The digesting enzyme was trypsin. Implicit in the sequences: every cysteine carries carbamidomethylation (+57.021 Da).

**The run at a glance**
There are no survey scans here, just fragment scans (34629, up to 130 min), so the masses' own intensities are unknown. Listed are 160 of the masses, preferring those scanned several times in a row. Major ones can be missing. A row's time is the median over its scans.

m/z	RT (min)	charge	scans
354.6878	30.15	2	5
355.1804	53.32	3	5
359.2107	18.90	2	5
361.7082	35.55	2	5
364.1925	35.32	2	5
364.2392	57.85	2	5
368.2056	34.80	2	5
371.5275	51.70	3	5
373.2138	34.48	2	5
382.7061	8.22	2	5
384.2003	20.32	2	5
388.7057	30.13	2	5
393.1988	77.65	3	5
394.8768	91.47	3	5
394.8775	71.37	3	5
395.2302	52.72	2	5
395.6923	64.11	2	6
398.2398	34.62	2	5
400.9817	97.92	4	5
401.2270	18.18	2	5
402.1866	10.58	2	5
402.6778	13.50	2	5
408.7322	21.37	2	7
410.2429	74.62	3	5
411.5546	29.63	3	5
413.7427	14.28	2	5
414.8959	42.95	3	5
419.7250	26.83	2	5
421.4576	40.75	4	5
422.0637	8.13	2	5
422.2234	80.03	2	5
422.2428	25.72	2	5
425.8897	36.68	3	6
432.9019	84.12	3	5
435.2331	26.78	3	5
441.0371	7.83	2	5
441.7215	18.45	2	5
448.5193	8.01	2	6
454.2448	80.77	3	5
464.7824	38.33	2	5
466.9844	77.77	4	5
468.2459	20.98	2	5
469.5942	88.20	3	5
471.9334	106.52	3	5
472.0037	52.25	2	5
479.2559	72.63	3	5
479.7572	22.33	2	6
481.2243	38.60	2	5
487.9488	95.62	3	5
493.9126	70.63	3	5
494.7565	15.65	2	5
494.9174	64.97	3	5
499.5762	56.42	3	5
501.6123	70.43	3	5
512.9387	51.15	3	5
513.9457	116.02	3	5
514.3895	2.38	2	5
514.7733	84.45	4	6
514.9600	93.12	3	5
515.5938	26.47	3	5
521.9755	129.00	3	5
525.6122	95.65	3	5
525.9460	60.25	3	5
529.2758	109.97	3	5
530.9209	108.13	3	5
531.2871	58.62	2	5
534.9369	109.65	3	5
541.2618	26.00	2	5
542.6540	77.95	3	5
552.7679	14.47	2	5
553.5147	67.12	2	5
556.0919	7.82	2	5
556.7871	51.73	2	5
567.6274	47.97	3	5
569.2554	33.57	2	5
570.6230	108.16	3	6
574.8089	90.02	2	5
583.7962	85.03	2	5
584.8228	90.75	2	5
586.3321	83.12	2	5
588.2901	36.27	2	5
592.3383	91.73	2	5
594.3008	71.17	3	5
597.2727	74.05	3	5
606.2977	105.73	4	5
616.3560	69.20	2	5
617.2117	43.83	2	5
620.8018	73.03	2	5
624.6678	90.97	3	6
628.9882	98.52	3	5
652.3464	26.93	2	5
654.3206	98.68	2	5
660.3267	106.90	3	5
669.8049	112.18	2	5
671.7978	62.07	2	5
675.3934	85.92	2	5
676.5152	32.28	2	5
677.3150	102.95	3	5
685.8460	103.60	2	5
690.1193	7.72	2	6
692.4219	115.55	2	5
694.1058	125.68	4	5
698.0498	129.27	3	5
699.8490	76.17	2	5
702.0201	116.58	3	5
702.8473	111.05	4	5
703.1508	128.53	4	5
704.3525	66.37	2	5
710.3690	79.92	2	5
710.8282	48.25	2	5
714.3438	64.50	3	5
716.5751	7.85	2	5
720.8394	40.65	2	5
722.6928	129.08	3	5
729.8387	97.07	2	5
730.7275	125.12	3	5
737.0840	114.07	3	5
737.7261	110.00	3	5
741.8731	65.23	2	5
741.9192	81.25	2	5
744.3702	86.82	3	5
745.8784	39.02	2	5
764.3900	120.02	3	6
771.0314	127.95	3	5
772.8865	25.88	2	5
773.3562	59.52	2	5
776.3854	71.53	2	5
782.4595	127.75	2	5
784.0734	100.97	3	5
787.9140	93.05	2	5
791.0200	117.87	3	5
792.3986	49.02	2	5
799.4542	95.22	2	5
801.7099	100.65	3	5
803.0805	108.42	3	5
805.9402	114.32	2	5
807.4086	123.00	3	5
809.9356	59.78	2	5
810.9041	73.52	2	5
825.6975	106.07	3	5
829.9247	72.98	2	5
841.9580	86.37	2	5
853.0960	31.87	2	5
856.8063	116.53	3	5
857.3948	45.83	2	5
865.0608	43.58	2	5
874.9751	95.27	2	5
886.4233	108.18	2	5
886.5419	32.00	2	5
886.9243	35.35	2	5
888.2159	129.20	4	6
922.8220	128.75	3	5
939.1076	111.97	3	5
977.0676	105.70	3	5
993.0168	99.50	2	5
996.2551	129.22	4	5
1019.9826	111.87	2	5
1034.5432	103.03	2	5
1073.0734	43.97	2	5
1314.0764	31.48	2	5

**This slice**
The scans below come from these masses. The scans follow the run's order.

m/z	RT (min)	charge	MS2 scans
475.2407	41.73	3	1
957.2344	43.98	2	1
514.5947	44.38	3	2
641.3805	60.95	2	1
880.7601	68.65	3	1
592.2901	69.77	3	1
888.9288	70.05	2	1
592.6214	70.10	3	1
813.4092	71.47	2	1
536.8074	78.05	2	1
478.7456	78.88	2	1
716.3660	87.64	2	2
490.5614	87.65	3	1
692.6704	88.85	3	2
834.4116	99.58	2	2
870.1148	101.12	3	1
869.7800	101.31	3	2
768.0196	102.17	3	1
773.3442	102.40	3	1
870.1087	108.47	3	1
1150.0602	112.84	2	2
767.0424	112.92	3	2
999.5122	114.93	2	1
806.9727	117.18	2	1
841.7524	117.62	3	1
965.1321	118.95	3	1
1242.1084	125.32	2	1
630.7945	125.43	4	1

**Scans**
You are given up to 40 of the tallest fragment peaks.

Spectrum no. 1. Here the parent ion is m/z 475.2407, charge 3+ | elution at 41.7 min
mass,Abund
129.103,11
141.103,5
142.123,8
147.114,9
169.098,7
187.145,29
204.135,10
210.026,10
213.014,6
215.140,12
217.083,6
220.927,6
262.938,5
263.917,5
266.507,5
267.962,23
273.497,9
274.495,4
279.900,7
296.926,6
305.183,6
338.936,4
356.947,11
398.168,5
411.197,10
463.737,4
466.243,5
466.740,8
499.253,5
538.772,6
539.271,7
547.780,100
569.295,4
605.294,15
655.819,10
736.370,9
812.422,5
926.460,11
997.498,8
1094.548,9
Suggested sequence: ITDPANDKTYTGK
Assignment confidence: 99%
Assignments:
  147.114 y1
  204.135 y2
  305.183 y3
  569.295 y5
  812.422 y7
  926.460 y8
  463.737 y8(2+)
  997.498 y9
  499.253 y9(2+)
  1094.548 y10
  547.780 y10(2+)
  605.294 y11(2+)
  655.819 y12(2+)
  215.140 b2
  129.103 y1-18
  538.772 y10-18(2+)
  539.271 y10-17(2+)
  187.145 a2
  141.103 int. PA-28
  169.098 int. PA
  217.083 int. TD
  398.168 int. DPAN

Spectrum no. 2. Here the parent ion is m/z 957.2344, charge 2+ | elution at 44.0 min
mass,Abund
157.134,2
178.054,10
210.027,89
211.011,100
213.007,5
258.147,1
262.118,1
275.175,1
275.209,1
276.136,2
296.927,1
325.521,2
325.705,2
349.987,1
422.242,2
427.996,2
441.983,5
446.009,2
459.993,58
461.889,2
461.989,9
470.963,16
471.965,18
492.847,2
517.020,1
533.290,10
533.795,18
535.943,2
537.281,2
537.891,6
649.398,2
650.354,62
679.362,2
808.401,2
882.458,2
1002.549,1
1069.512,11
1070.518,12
Suggested sequence: no confident match

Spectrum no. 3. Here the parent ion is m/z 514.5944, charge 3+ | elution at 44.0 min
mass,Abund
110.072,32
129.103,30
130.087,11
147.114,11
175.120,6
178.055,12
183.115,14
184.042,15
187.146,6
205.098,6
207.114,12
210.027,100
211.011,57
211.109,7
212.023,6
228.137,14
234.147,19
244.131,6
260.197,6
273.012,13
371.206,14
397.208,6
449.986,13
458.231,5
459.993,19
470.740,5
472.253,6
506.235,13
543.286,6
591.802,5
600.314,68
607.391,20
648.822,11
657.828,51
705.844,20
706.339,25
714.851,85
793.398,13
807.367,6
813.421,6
Suggested sequence: LNDLRDNTGATHSK
Assignment confidence: 99%
Assignments:
  147.114 y1
  234.147 y2
  371.206 y3
  472.253 y4
  600.314 y6
  657.828 y12(2+)
  714.851 y13(2+)
  228.137 b2
  129.103 y1-18
  130.087 y1-17
  591.802 y11-17(2+)
  648.822 y12-18(2+)
  705.844 y13-18(2+)
  706.339 y13-17(2+)
  211.109 b2-17
  110.072 immonium H

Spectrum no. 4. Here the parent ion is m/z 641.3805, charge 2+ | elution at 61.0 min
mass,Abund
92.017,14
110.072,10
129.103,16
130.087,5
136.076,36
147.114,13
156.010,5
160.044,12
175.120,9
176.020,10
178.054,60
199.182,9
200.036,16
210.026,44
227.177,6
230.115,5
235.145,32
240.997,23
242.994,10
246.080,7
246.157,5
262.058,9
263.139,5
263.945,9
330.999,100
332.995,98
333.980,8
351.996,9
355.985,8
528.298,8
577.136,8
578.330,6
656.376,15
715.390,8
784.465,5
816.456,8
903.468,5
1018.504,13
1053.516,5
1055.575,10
Suggested sequence: LIAEAKPALEAR
Assignment confidence: 80%
Lower-ranked matches: anything else (prob. 20%)
Assignments:
  175.120 y1
  246.157 y2
  656.376 y6
  784.465 y7
  528.298 y10(2+)
  227.177 b2
  199.182 a2
Probable second peptide in the scan: YVDTSHGNFLK (2+, m/z 640.82): y1 147.114, b2 263.139, y5 578.330, y6 715.390, y8 903.468, y9 1018.504

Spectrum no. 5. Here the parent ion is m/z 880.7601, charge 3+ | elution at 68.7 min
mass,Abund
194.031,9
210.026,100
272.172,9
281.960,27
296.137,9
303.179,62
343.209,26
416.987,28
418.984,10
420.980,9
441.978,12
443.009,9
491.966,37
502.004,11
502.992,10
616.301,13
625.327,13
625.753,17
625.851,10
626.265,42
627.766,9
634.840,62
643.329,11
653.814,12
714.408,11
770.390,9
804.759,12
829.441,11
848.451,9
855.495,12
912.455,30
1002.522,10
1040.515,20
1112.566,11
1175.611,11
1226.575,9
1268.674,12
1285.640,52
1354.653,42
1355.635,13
Suggested sequence: AEDRVAQAAQADQPDASTETAAVAPR via the M+1 peak
Assignment confidence: 90%
Assignments:
  272.172 y2
  343.209 y3
  1002.522 y10
  1285.640 y13
  643.329 y13(2+)
  770.390 b7
  912.455 b9
  1040.515 b10
  1226.575 b12
  1354.653 b13

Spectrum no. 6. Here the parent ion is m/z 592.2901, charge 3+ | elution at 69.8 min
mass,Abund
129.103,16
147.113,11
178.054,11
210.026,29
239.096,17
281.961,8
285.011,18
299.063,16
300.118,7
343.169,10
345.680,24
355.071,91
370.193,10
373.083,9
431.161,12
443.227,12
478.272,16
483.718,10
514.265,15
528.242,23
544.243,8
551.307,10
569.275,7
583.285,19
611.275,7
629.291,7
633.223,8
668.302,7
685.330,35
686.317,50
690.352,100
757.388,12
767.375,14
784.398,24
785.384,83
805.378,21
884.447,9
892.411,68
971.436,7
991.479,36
Suggested sequence: KGDAAANGVVSDPDSMIK
Assignment confidence: 90%
Assignments:
  147.113 y1
  478.272 y4
  690.352 y6
  345.680 y6(2+)
  805.378 y7
  892.411 y8
  991.479 y9
  443.227 b5
  514.265 b6
  685.330 b8
  343.169 b8(2+)
  784.398 b9
  129.103 y1-18
  611.275 b7-17
  668.302 b8-17
  767.375 b9-17
  583.285 b13-17(2+)
  300.118 int. SDP
  431.161 int. PDSM
  544.243 int. PDSMI

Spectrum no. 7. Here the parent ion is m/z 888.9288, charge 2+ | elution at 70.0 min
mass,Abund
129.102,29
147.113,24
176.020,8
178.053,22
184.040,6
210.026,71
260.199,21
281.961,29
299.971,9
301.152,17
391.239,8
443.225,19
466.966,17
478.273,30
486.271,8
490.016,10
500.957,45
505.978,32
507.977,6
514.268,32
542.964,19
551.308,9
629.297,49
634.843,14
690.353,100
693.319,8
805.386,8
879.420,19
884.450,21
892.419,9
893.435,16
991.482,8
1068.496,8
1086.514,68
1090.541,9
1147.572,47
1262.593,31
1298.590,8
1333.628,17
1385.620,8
Suggested sequence: KGDAAAN(deam)GVVSDPDSMIK via the M+1 peak
Assignment confidence: 90%
Assignments:
  147.113 y1
  260.199 y2
  391.239 y3
  478.273 y4
  690.353 y6
  805.386 y7
  892.419 y8
  991.482 y9
  1090.541 y10
  1147.572 y11
  1262.593 y12
  1333.628 y13
  301.152 b3
  443.225 b5
  514.268 b6
  629.297 b7
  884.450 b10
  1086.514 b12
  1298.590 b14
  1385.620 b15
  693.319 b15(2+)
  129.102 y1-18
  1068.496 b12-18
  486.271 a6
  879.420 parent-18(2+)

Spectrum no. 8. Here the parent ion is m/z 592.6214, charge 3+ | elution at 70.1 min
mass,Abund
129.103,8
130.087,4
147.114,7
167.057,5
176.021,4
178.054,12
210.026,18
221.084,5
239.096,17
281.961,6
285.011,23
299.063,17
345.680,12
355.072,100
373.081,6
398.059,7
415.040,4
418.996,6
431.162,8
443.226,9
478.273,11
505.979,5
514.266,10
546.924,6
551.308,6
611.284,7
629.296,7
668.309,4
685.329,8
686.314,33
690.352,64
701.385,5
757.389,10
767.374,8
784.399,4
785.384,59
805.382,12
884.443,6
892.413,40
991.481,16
Against scan 6, this peptide measures about 0.99 Da heavier. Shared peaks include that scan's b6, y1, y4, y6, y6(2+), y7, y8 and y9. Moved by the same mass: scan 6's b8 to 686.314, b9 to 785.384.
Suggested sequence: KGDAAAN(deam)GVVSDPDSMIK
Assignment confidence: 99%
Assignments:
  147.114 y1
  478.273 y4
  690.352 y6
  345.680 y6(2+)
  805.382 y7
  892.413 y8
  991.481 y9
  443.226 b5
  514.266 b6
  629.296 b7
  686.314 b8
  785.384 b9
  129.103 y1-18
  130.087 y1-17
  611.284 b7-18
  668.309 b8-18
  767.374 b9-18
  757.389 a9
  431.162 int. PDSM

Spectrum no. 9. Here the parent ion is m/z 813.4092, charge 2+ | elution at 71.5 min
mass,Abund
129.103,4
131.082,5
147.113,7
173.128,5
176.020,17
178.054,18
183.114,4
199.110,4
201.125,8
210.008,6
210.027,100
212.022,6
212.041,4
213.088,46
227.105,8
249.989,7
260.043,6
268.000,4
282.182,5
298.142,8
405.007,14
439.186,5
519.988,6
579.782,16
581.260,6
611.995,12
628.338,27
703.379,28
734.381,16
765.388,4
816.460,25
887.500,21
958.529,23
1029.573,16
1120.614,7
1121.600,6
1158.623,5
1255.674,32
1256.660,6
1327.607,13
Suggested sequence: SAPDPEAAALSGGNLQK
Assignment confidence: 99%
Assignments:
  147.113 y1
  703.379 y7
  816.460 y8
  887.500 y9
  958.529 y10
  1029.573 y11
  1158.623 y12
  1255.674 y13
  628.338 y13(2+)
  734.381 y15(2+)
  129.103 y1-18
  131.082 a2
  298.142 int. PEA
  439.186 int. PDPE
  581.260 int. PDPEAA

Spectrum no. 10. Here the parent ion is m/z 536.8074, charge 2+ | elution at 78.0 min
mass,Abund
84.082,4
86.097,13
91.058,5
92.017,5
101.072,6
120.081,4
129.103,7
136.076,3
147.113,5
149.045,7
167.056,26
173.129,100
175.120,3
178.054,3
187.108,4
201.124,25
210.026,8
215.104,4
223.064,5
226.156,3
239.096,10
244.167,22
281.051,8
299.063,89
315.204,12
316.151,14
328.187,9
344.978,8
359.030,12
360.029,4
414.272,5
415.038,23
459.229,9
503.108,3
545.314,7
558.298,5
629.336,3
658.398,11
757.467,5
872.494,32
Suggested sequence: TVDVLMVAPK
Assignment confidence: 50%
Lower-ranked matches: TVDVIMVAPK (prob. 50%)
Assignments (top candidate):
  147.113 y1
  244.167 y2
  315.204 y3
  414.272 y4
  545.314 y5
  658.398 y6
  757.467 y7
  872.494 y8
  201.124 b2
  316.151 b3
  129.103 y1-18
  226.156 y2-18
  173.129 a2
  187.108 int. VD-28
  215.104 int. VD
  328.187 int. DVL
  459.229 int. DVLM
  84.082 immonium K-17
  86.097 immonium L/I

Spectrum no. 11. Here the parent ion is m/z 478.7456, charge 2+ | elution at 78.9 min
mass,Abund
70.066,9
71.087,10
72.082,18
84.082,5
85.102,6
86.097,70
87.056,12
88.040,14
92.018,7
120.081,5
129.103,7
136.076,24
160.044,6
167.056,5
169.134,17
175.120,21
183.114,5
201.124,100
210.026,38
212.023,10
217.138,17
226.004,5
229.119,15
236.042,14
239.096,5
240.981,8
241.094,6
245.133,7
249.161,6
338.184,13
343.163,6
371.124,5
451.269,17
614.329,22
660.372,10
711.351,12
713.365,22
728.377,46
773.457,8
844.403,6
Suggested sequence: DLNYLYR
Assignment confidence: 99%
Assignments:
  175.120 y1
  338.184 y2
  451.269 y3
  614.329 y4
  728.377 y5
  229.119 b2
  343.163 b3
  711.351 y5-17
  88.040 a1
  201.124 a2
  86.097 immonium L/I
  87.056 immonium N
  136.076 immonium Y

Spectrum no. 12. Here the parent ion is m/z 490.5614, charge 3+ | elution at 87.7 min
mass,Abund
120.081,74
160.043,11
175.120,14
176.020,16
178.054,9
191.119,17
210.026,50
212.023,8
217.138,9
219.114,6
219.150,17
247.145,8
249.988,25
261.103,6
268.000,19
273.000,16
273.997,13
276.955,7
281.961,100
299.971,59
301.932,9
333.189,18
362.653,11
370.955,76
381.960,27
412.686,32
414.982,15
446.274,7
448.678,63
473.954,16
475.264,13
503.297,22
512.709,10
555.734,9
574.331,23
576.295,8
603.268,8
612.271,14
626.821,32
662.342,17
Suggested sequence: FVIGGPDGDAGLTGR with a calcium ion in place of two protons (+37.947 Da) (unlocalised)
Assignment confidence: 90%
Assignments:
  175.120 y1
  333.189 y3
  446.274 y4
  503.297 y5
  574.331 y6
  555.734 y12(2+)
  612.271 y13(2+)
  247.145 b2
  603.268 y13-18(2+)
  219.150 a2
  120.081 immonium F

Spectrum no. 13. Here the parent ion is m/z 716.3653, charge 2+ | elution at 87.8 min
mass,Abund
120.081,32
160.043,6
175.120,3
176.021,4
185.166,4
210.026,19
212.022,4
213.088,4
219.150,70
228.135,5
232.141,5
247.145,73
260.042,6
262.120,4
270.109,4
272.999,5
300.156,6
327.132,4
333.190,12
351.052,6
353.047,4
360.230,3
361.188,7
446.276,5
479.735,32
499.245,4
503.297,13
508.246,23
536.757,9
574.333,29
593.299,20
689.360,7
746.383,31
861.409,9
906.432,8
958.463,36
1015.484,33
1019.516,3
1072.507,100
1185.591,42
Compared with scan 12, the neutral mass is about 37.95 Da lighter. The peaks in common include scan 12's b2, y1, y3, y4, y5 and y6. Shifted by that mass, divided by the ion's charge: that scan's y12(2+) to 536.757, y13(2+) to 593.299.
Suggested sequence: FVIGGPDGDAGLTGR
Assignment confidence: 99%
Assignments:
  175.120 y1
  232.141 y2
  333.190 y3
  446.276 y4
  503.297 y5
  574.333 y6
  689.360 y7
  746.383 y8
  861.409 y9
  958.463 y10
  479.735 y10(2+)
  1015.484 y11
  508.246 y11(2+)
  1072.507 y12
  536.757 y12(2+)
  1185.591 y13
  593.299 y13(2+)
  247.145 b2
  360.230 b3
  499.245 y11-18(2+)
  219.150 a2
  213.088 int. PD
  228.135 int. IGG
  270.109 int. GPD
  327.132 int. GGPD
  120.081 immonium F

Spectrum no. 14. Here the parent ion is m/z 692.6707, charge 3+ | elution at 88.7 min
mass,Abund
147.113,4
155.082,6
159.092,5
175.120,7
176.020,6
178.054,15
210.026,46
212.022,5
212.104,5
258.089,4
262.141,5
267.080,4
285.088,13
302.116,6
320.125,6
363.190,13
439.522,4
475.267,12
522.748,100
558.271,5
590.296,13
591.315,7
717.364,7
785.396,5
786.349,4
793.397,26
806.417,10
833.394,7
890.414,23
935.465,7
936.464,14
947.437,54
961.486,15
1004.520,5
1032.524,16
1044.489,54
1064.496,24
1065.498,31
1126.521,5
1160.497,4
Suggested sequence: ADYKIMAPAAPGGGWDQTAR
Assignment confidence: 99%
Assignments:
  175.120 y1
  475.267 y4
  590.296 y5
  833.394 y7
  890.414 y8
  947.437 y9
  1044.489 y10
  522.748 y10(2+)
  558.271 y11(2+)
  591.315 b5
  793.397 b7
  961.486 b9
  1032.524 b10
  936.464 y18-18(2+)
  155.082 int. PG
  212.104 int. PGG
  302.116 int. WD
  159.092 immonium W

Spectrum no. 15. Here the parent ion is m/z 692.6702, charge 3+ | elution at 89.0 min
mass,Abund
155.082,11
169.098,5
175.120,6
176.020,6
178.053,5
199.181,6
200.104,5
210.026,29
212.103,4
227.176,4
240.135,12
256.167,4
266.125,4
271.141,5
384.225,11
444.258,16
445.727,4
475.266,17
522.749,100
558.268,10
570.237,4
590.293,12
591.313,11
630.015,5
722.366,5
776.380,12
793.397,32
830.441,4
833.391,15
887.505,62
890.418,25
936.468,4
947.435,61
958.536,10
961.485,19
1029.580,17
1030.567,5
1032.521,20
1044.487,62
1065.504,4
The same precursor as scan 14 and at about the same time. The peaks in common include that scan's y4, y5, y7, y8, y9, y10, y10(2+) and y11(2+).
Suggested sequence: ADYKIMAPAAPGGGWDQTAR
Assignment confidence: 99%
Assignments:
  175.120 y1
  475.266 y4
  590.293 y5
  776.380 y6
  833.391 y7
  890.418 y8
  947.435 y9
  1044.487 y10
  522.749 y10(2+)
  558.268 y11(2+)
  591.313 b5
  722.366 b6
  793.397 b7
  445.727 b8(2+)
  961.485 b9
  1032.521 b10
  936.468 y18-18(2+)
  155.082 int. PG
  169.098 int. AP
  212.103 int. PGG
  240.135 int. APA
  570.237 int. PGGGWD

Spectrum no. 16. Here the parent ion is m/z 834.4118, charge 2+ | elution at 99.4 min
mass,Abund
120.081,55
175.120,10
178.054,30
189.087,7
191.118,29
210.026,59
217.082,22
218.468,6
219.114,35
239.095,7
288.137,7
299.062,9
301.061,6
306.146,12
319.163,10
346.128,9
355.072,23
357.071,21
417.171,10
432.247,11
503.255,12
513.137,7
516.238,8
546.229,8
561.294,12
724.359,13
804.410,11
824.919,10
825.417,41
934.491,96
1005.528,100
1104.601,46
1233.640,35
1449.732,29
Suggested sequence: FASEEVAPLYEIGDK
Assignment confidence: 99%
Assignments:
  319.163 y3
  432.247 y4
  561.294 y5
  724.359 y6
  934.491 y8
  1005.528 y9
  1104.601 y10
  1233.640 y11
  1449.732 y13
  219.114 b2
  306.146 b3
  288.137 b3-18
  546.229 b5-18
  191.118 a2
  825.417 parent-18(2+)
  189.087 int. SE-28
  217.082 int. SE
  346.128 int. SEE
  503.255 int. PLYE
  120.081 immonium F

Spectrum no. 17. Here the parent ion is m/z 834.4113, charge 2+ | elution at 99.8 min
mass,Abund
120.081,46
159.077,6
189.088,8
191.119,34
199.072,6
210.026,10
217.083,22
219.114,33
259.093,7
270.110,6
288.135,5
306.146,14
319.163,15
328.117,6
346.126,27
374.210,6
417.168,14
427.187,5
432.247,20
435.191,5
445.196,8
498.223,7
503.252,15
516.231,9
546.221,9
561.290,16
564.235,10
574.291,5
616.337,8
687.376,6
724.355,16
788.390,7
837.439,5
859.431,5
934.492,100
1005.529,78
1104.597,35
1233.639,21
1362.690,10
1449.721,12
Same precursor as scan 16 and at about the same time. The peaks in common include that scan's y4, y5, y6, y8, y9, y10, y11 and y13.
Suggested sequence: FASEEVAPLYEIGDK
Assignment confidence: 99%
Assignments:
  319.163 y3
  432.247 y4
  561.290 y5
  724.355 y6
  837.439 y7
  934.492 y8
  1005.529 y9
  1104.597 y10
  1233.639 y11
  1362.690 y12
  1449.721 y13
  219.114 b2
  306.146 b3
  435.191 b4
  564.235 b5
  288.135 b3-18
  546.221 b5-18
  191.119 a2
  159.077 int. AS
  189.088 int. SE-28
  199.072 int. SE-18
  217.083 int. SE
  259.093 int. EE
  328.117 int. SEE-18
  346.126 int. SEE
  374.210 int. PLY
  445.196 int. SEEV
  503.252 int. PLYE
  616.337 int. PLYEI
  120.081 immonium F

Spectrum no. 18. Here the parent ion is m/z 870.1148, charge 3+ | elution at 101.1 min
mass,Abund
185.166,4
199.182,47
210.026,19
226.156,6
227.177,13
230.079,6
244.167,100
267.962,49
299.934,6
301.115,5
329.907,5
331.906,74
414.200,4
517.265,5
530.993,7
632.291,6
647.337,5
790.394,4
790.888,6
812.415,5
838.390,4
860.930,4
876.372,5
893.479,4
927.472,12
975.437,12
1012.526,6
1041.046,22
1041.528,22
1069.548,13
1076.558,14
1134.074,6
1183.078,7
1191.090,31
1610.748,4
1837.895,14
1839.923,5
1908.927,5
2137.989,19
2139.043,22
Suggested sequence: LINDAGGINGRPVEIIVEDDGTDPK via the M+1 peak
Assignment confidence: 90%
Assignments:
  244.167 y2
  517.265 y5
  632.291 y6
  876.372 y8
  975.437 y9
  927.472 y17(2+)
  1012.526 y19(2+)
  1041.046 y20(2+)
  1076.558 y21(2+)
  1134.074 y22(2+)
  1191.090 y23(2+)
  227.177 b2
  226.156 y2-18
  199.182 a2
  230.079 int. ND
  301.115 int. NDA
  414.200 int. INDA

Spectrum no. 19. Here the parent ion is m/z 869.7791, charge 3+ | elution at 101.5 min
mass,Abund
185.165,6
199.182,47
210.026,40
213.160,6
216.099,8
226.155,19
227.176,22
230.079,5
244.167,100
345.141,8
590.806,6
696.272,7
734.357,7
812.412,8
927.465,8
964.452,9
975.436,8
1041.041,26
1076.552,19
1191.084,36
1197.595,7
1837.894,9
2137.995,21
Suggested sequence: LINDAGGINGRPVEIIVEDDGTDPK
Assignment confidence: 90%
Assignments:
  244.167 y2
  975.436 y9
  927.465 y17(2+)
  1041.041 y20(2+)
  1076.552 y21(2+)
  1191.084 y23(2+)
  227.176 b2
  226.155 y2-18
  199.182 a2
  185.165 int. IV-28
  213.160 int. IV
  230.079 int. ND

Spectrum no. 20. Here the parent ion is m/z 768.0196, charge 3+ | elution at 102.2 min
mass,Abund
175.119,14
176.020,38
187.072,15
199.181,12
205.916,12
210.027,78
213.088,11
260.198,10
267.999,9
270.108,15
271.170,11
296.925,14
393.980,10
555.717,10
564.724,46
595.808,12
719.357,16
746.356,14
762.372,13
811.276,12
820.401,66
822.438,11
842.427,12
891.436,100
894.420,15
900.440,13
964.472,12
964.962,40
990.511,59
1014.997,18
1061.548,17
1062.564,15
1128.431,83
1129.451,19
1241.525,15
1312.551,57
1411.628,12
Suggested sequence: SGETEDSTIADLAVATNCGQIK plus a sodium ion in place of a proton (+21.982 Da), site not determined
Assignment confidence: 40%
Lower-ranked matches: anything else (prob. 60%)
Assignments:
  260.198 y2
  719.357 y6
  820.401 y7
  891.436 y8
  990.511 y9
  1061.548 y10
  842.427 y16(2+)
  964.472 y18(2+)
  1014.997 y19(2+)
  1128.431 b11
  1241.525 b12
  1312.551 b13
  1411.628 b14
  187.072 int. GE

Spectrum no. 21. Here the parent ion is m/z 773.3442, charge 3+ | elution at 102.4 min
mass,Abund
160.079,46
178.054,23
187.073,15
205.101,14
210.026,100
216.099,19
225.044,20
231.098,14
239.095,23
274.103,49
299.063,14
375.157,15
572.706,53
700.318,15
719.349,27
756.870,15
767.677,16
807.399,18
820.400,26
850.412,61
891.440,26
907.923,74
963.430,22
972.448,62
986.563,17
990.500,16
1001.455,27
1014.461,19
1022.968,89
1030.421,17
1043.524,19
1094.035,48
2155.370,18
Suggested sequence: SGETEDSTIADLAVATNCGQIK, carrying a calcium ion in place of two protons (+37.947 Da) at an undetermined site
Assignment confidence: 40%
Lower-ranked matches: anything else (prob. 60%)
Assignments:
  719.349 y6
  820.400 y7
  891.440 y8
  990.500 y9
  850.412 y16(2+)
  907.923 y17(2+)
  972.448 y18(2+)
  1022.968 y19(2+)
  274.103 b3
  375.157 b4
  1043.524 y10-18
  963.430 y18-18(2+)
  1014.461 y19-17(2+)
  767.677 parent-17(3+)
  187.073 int. GE
  216.099 int. TN
  231.098 int. ET

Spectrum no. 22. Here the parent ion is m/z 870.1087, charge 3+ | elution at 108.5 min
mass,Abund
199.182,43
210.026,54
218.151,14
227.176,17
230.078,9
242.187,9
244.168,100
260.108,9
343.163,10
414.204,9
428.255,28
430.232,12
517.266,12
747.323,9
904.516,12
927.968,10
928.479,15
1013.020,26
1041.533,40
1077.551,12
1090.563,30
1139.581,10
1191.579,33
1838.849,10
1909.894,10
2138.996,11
Compared with scan 19, this peptide measures about 0.99 Da heavier. Recurring here: scan 19's b2 and y2. Shifted by that mass, divided by the ion's charge: scan 19's y17(2+) to 927.968, y20(2+) to 1041.533, y23(2+) to 1191.579.
Suggested sequence: LINDAGGIN(deam)GRPVEIIVEDDGTDPK
Assignment confidence: 75%
Lower-ranked matches: anything else (prob. 25%)
Assignments:
  244.168 y2
  517.266 y5
  747.323 y7
  927.968 y17(2+)
  1013.020 y19(2+)
  1041.533 y20(2+)
  1191.579 y23(2+)
  227.176 b2
  199.182 a2
  230.078 int. ND
  343.163 int. IND
  414.204 int. INDA

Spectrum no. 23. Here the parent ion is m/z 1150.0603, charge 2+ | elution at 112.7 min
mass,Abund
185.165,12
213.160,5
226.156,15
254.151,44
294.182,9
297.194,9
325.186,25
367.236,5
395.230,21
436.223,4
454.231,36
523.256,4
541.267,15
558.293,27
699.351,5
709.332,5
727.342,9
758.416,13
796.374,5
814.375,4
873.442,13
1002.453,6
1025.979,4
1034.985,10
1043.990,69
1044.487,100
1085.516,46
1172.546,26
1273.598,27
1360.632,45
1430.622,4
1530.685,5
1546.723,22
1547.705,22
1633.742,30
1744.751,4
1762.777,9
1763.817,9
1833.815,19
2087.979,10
Suggested sequence: IVPGVAESWSTSPDDTVYTFK
Assignment confidence: 99%
Assignments:
  294.182 y2
  395.230 y3
  558.293 y4
  758.416 y6
  873.442 y7
  1085.516 y9
  1172.546 y10
  1273.598 y11
  1360.632 y12
  1546.723 y13
  1633.742 y14
  1762.777 y15
  1833.815 y16
  1043.990 y19(2+)
  213.160 b2
  367.236 b4
  541.267 y4-17
  1744.751 y15-18
  1034.985 y19-18(2+)
  185.165 a2
  254.151 int. VPG
  325.186 int. PGVA
  454.231 int. PGVAE
  1044.487 y19(2+) iso1

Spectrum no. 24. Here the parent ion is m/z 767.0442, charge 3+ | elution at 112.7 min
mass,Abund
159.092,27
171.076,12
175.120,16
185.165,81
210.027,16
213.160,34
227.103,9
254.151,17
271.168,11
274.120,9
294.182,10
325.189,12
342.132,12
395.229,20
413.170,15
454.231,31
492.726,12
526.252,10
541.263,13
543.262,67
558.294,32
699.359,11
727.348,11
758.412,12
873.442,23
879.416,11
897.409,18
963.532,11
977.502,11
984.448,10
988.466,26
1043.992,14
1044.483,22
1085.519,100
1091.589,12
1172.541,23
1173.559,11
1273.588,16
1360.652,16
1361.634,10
The same neutral mass as scan 23, at another charge and at about the same time. Recurring here: scan 23's y3, y4, y6, y7, y9, y10, y11 and y19(2+).
Suggested sequence: IVPGVAESWSTSPDDTVYTFK
Assignment confidence: 99%
Assignments:
  294.182 y2
  395.229 y3
  558.294 y4
  758.412 y6
  873.442 y7
  988.466 y8
  1085.519 y9
  543.262 y9(2+)
  1172.541 y10
  1273.588 y11
  1043.992 y19(2+)
  213.160 b2
  541.263 y4-17
  185.165 a2
  254.151 int. VPG
  274.120 int. SW
  325.189 int. PGVA
  454.231 int. PGVAE
  159.092 immonium W

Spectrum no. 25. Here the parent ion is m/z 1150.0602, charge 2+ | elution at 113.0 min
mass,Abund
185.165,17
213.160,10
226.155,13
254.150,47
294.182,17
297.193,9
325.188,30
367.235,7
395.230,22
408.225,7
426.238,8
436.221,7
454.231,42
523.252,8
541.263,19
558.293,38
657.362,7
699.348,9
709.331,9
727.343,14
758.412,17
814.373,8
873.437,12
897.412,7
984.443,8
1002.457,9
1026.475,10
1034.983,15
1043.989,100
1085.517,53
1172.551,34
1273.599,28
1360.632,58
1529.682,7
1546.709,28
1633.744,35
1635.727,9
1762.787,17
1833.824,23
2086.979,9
The same precursor as scan 23 and at about the same time. Shared peaks include that scan's y10, y11, y12, y13, y14, y15, y16 and y19(2+).
Suggested sequence: IVPGVAESWSTSPDDTVYTFK
Assignment confidence: 99%
Assignments:
  294.182 y2
  395.230 y3
  558.293 y4
  657.362 y5
  758.412 y6
  873.437 y7
  1085.517 y9
  1172.551 y10
  1273.599 y11
  1360.632 y12
  1546.709 y13
  1633.744 y14
  1762.787 y15
  1833.824 y16
  2086.979 y19
  1043.989 y19(2+)
  213.160 b2
  367.235 b4
  541.263 y4-17
  1529.682 y13-17
  1034.983 y19-18(2+)
  185.165 a2
  254.150 int. VPG
  325.188 int. PGVA
  454.231 int. PGVAE

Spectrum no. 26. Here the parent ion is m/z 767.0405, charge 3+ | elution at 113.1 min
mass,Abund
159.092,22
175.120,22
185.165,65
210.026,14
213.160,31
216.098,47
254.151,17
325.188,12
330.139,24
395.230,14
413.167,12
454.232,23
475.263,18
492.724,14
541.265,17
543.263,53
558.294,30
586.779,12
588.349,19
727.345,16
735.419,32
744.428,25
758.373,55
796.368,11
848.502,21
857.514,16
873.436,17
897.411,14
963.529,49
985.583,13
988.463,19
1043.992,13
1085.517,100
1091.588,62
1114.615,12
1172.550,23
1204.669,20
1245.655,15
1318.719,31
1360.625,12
Same neutral mass as scan 25, in a different charge state and at about the same time. Recurring here: that scan's b2, y3, y4, y7, y9, y10, y12 and y19(2+).
Suggested sequence: IVPGVAESWSTSPDDTVYTFK
Assignment confidence: 90%
Assignments:
  395.230 y3
  558.294 y4
  873.436 y7
  988.463 y8
  1085.517 y9
  543.263 y9(2+)
  1172.550 y10
  586.779 y10(2+)
  1360.625 y12
  1043.992 y19(2+)
  213.160 b2
  541.265 y4-17
  185.165 a2
  254.151 int. VPG
  325.188 int. PGVA
  454.232 int. PGVAE
  159.092 immonium W
Probable second peptide in the scan: QCMEQILEVIDR (2+, m/z 767.37): y1 175.120, y6 744.428, y7 857.514, y9 1114.615, y10 1245.655

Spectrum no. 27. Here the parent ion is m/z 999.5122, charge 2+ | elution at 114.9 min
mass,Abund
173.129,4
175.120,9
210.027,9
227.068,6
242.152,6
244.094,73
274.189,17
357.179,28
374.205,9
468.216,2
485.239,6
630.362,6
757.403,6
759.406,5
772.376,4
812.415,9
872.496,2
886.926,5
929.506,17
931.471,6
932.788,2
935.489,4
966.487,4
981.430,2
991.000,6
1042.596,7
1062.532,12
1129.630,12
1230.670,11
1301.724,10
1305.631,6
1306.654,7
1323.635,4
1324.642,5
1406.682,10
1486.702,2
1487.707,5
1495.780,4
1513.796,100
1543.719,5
Suggested sequence: DQLQPDATSLGLEIQDVR
Assignment confidence: 99%
Assignments:
  175.120 y1
  274.189 y2
  630.362 y5
  759.406 y6
  872.496 y7
  929.506 y8
  1042.596 y9
  1129.630 y10
  1230.670 y11
  1301.724 y12
  1513.796 y14
  757.403 y14(2+)
  244.094 b2
  357.179 b3
  485.239 b4
  1495.780 y14-18
  812.415 y15-18(2+)
  227.068 b2-17
  468.216 b4-17
  991.000 parent-17(2+)
  242.152 int. QL

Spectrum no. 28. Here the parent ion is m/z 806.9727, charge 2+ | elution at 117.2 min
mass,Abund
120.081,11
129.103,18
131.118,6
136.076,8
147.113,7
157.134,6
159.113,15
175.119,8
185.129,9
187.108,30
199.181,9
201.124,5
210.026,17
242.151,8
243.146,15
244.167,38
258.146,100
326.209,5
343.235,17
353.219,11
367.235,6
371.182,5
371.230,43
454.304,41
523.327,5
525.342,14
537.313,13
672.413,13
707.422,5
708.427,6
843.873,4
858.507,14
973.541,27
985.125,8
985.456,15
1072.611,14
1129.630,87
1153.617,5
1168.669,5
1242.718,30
Suggested sequence: SVALIGVDSVFAPLPK
Assignment confidence: 99%
Assignments:
  147.113 y1
  244.167 y2
  454.304 y4
  525.342 y5
  672.413 y6
  858.507 y8
  973.541 y9
  1072.611 y10
  1129.630 y11
  1242.718 y12
  187.108 b2
  258.146 b3
  371.230 b4
  129.103 y1-18
  353.219 b4-18
  523.327 b6-18
  159.113 a2
  343.235 a4
  157.134 int. AL-28
  185.129 int. AL
  120.081 immonium F

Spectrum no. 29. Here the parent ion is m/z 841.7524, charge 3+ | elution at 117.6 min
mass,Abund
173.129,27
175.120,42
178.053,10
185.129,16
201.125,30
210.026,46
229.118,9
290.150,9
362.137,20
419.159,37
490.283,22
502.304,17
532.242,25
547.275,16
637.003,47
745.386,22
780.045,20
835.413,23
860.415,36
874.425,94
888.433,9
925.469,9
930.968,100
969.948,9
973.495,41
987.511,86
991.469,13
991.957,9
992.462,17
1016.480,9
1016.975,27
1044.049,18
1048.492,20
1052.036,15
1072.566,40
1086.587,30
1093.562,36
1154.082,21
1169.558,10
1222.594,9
Suggested sequence: ESYGLLISDESDKLLDQDEVVR
Assignment confidence: 99%
Assignments:
  175.120 y1
  502.304 y4
  745.386 y6
  860.415 y7
  973.495 y8
  1086.587 y9
  874.425 y15(2+)
  930.968 y16(2+)
  987.511 y17(2+)
  1044.049 y18(2+)
  1072.566 y19(2+)
  1154.082 y20(2+)
  362.137 b3-18
  419.159 b4-18
  532.242 b5-18
  173.129 int. IS-28
  201.125 int. IS
  229.118 int. LD

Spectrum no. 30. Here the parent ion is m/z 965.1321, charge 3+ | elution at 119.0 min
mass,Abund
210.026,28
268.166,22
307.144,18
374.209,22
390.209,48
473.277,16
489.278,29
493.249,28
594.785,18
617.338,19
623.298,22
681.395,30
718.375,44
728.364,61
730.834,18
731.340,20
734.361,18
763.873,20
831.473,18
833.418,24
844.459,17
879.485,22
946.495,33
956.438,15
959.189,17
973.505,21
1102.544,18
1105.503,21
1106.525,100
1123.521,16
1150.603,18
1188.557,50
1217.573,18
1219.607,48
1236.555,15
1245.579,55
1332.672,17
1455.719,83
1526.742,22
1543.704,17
Suggested sequence: MFVDQLSSGGTMIAPIGPEEGEQVLCK
Assignment confidence: 90%
Assignments:
  307.144 y2
  833.418 y7
  1188.557 y10
  594.785 y10(2+)
  1245.579 y11
  623.298 y11(2+)
  1455.719 y13
  728.364 y13(2+)
  1526.742 y14
  763.873 y14(2+)
  734.361 b6
  1123.521 b11
  1105.503 b11-18
  1236.555 b12-18
  268.166 int. PIG

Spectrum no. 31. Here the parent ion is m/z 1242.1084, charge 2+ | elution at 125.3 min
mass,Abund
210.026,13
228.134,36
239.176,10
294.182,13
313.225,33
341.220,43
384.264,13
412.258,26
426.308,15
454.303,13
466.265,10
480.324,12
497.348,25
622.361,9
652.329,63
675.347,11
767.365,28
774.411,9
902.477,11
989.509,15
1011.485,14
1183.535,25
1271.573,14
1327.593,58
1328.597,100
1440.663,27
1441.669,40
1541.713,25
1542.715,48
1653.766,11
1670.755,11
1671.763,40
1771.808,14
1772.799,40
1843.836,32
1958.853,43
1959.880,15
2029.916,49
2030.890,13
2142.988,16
Suggested sequence: GLGLLADATETLGSGDMLDGETAFK via the M+1 peak
Assignment confidence: 99%
Assignments:
  294.182 y2
  466.265 y4
  652.329 y6
  767.365 y7
  1011.485 y9
  1183.535 y11
  1327.593 y13
  1440.663 y14
  1541.713 y15
  1670.755 y16
  1771.808 y17
  228.134 b3
  341.220 b4
  454.303 b5
  622.361 b7-18
  313.225 a4
  426.308 a5
  1328.597 y13 iso1
  1441.669 y14 iso1
  1542.715 y15 iso1
  1671.763 y16 iso1
  1772.799 y17 iso1

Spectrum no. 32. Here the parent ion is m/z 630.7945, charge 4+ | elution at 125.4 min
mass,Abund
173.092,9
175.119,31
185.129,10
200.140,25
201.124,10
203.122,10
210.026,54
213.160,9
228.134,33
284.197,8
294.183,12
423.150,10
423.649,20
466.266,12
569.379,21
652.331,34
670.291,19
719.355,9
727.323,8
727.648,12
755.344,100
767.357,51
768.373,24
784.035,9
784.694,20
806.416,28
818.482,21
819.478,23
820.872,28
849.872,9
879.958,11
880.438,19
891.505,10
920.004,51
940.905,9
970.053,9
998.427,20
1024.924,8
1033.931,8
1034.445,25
Suggested sequence: GLGLLADATETLGSGDMLDGETAFK with a potassium ion in place of a proton (+37.956 Da) (unlocalised)
Assignment confidence: 40%
Lower-ranked matches: anything else (prob. 60%)
Assignments:
  294.183 y2
  466.266 y4
  652.331 y6
  767.357 y7
  880.438 y8
  940.905 y18(2+)
  998.427 y19(2+)
  1033.931 y20(2+)
  228.134 b3
  1024.924 y20-18(2+)
  200.140 a3
  284.197 int. LGL

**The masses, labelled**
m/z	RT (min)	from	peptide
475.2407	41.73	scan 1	ITDPANDKTYTGK
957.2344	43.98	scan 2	unlabelled
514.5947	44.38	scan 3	LNDLRDNTGATHSK
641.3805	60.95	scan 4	LIAEAKPALEAR (uncertain)
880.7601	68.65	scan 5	AEDRVAQAAQADQPDASTETAAVAPR via the M+1 peak
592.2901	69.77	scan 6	KGDAAANGVVSDPDSMIK
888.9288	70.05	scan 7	KGDAAAN(deam)GVVSDPDSMIK via the M+1 peak
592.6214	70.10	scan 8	KGDAAAN(deam)GVVSDPDSMIK
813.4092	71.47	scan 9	SAPDPEAAALSGGNLQK
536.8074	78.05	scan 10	TVDVLMVAPK (I or L uncertain)
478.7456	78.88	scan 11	DLNYLYR
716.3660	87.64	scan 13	FVIGGPDGDAGLTGR
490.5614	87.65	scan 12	FVIGGPDGDAGLTGR with a calcium ion in place of two protons (+37.947 Da) (unlocalised)
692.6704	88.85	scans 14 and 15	ADYKIMAPAAPGGGWDQTAR
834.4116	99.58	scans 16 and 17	FASEEVAPLYEIGDK
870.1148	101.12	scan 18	LINDAGGINGRPVEIIVEDDGTDPK via the M+1 peak
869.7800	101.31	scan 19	LINDAGGINGRPVEIIVEDDGTDPK
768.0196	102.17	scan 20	SGETEDSTIADLAVATNCGQIK with a sodium ion in place of a proton (+21.982 Da); the site is not settled (only a guess)
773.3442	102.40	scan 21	SGETEDSTIADLAVATNCGQIK with a calcium ion in place of two protons (+37.947 Da) (unlocalised) (only a guess)
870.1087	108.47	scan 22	LINDAGGIN(deam)GRPVEIIVEDDGTDPK (uncertain)
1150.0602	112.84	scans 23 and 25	IVPGVAESWSTSPDDTVYTFK
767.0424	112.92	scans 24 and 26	IVPGVAESWSTSPDDTVYTFK
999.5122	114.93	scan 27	DQLQPDATSLGLEIQDVR
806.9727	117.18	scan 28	SVALIGVDSVFAPLPK
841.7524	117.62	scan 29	ESYGLLISDESDKLLDQDEVVR
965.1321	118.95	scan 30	MFVDQLSSGGTMIAPIGPEEGEQVLCK
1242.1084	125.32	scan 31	GLGLLADATETLGSGDMLDGETAFK via the M+1 peak
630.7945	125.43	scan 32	GLGLLADATETLGSGDMLDGETAFK, carrying a potassium ion in place of a proton (+37.956 Da) at an undetermined site (only a guess)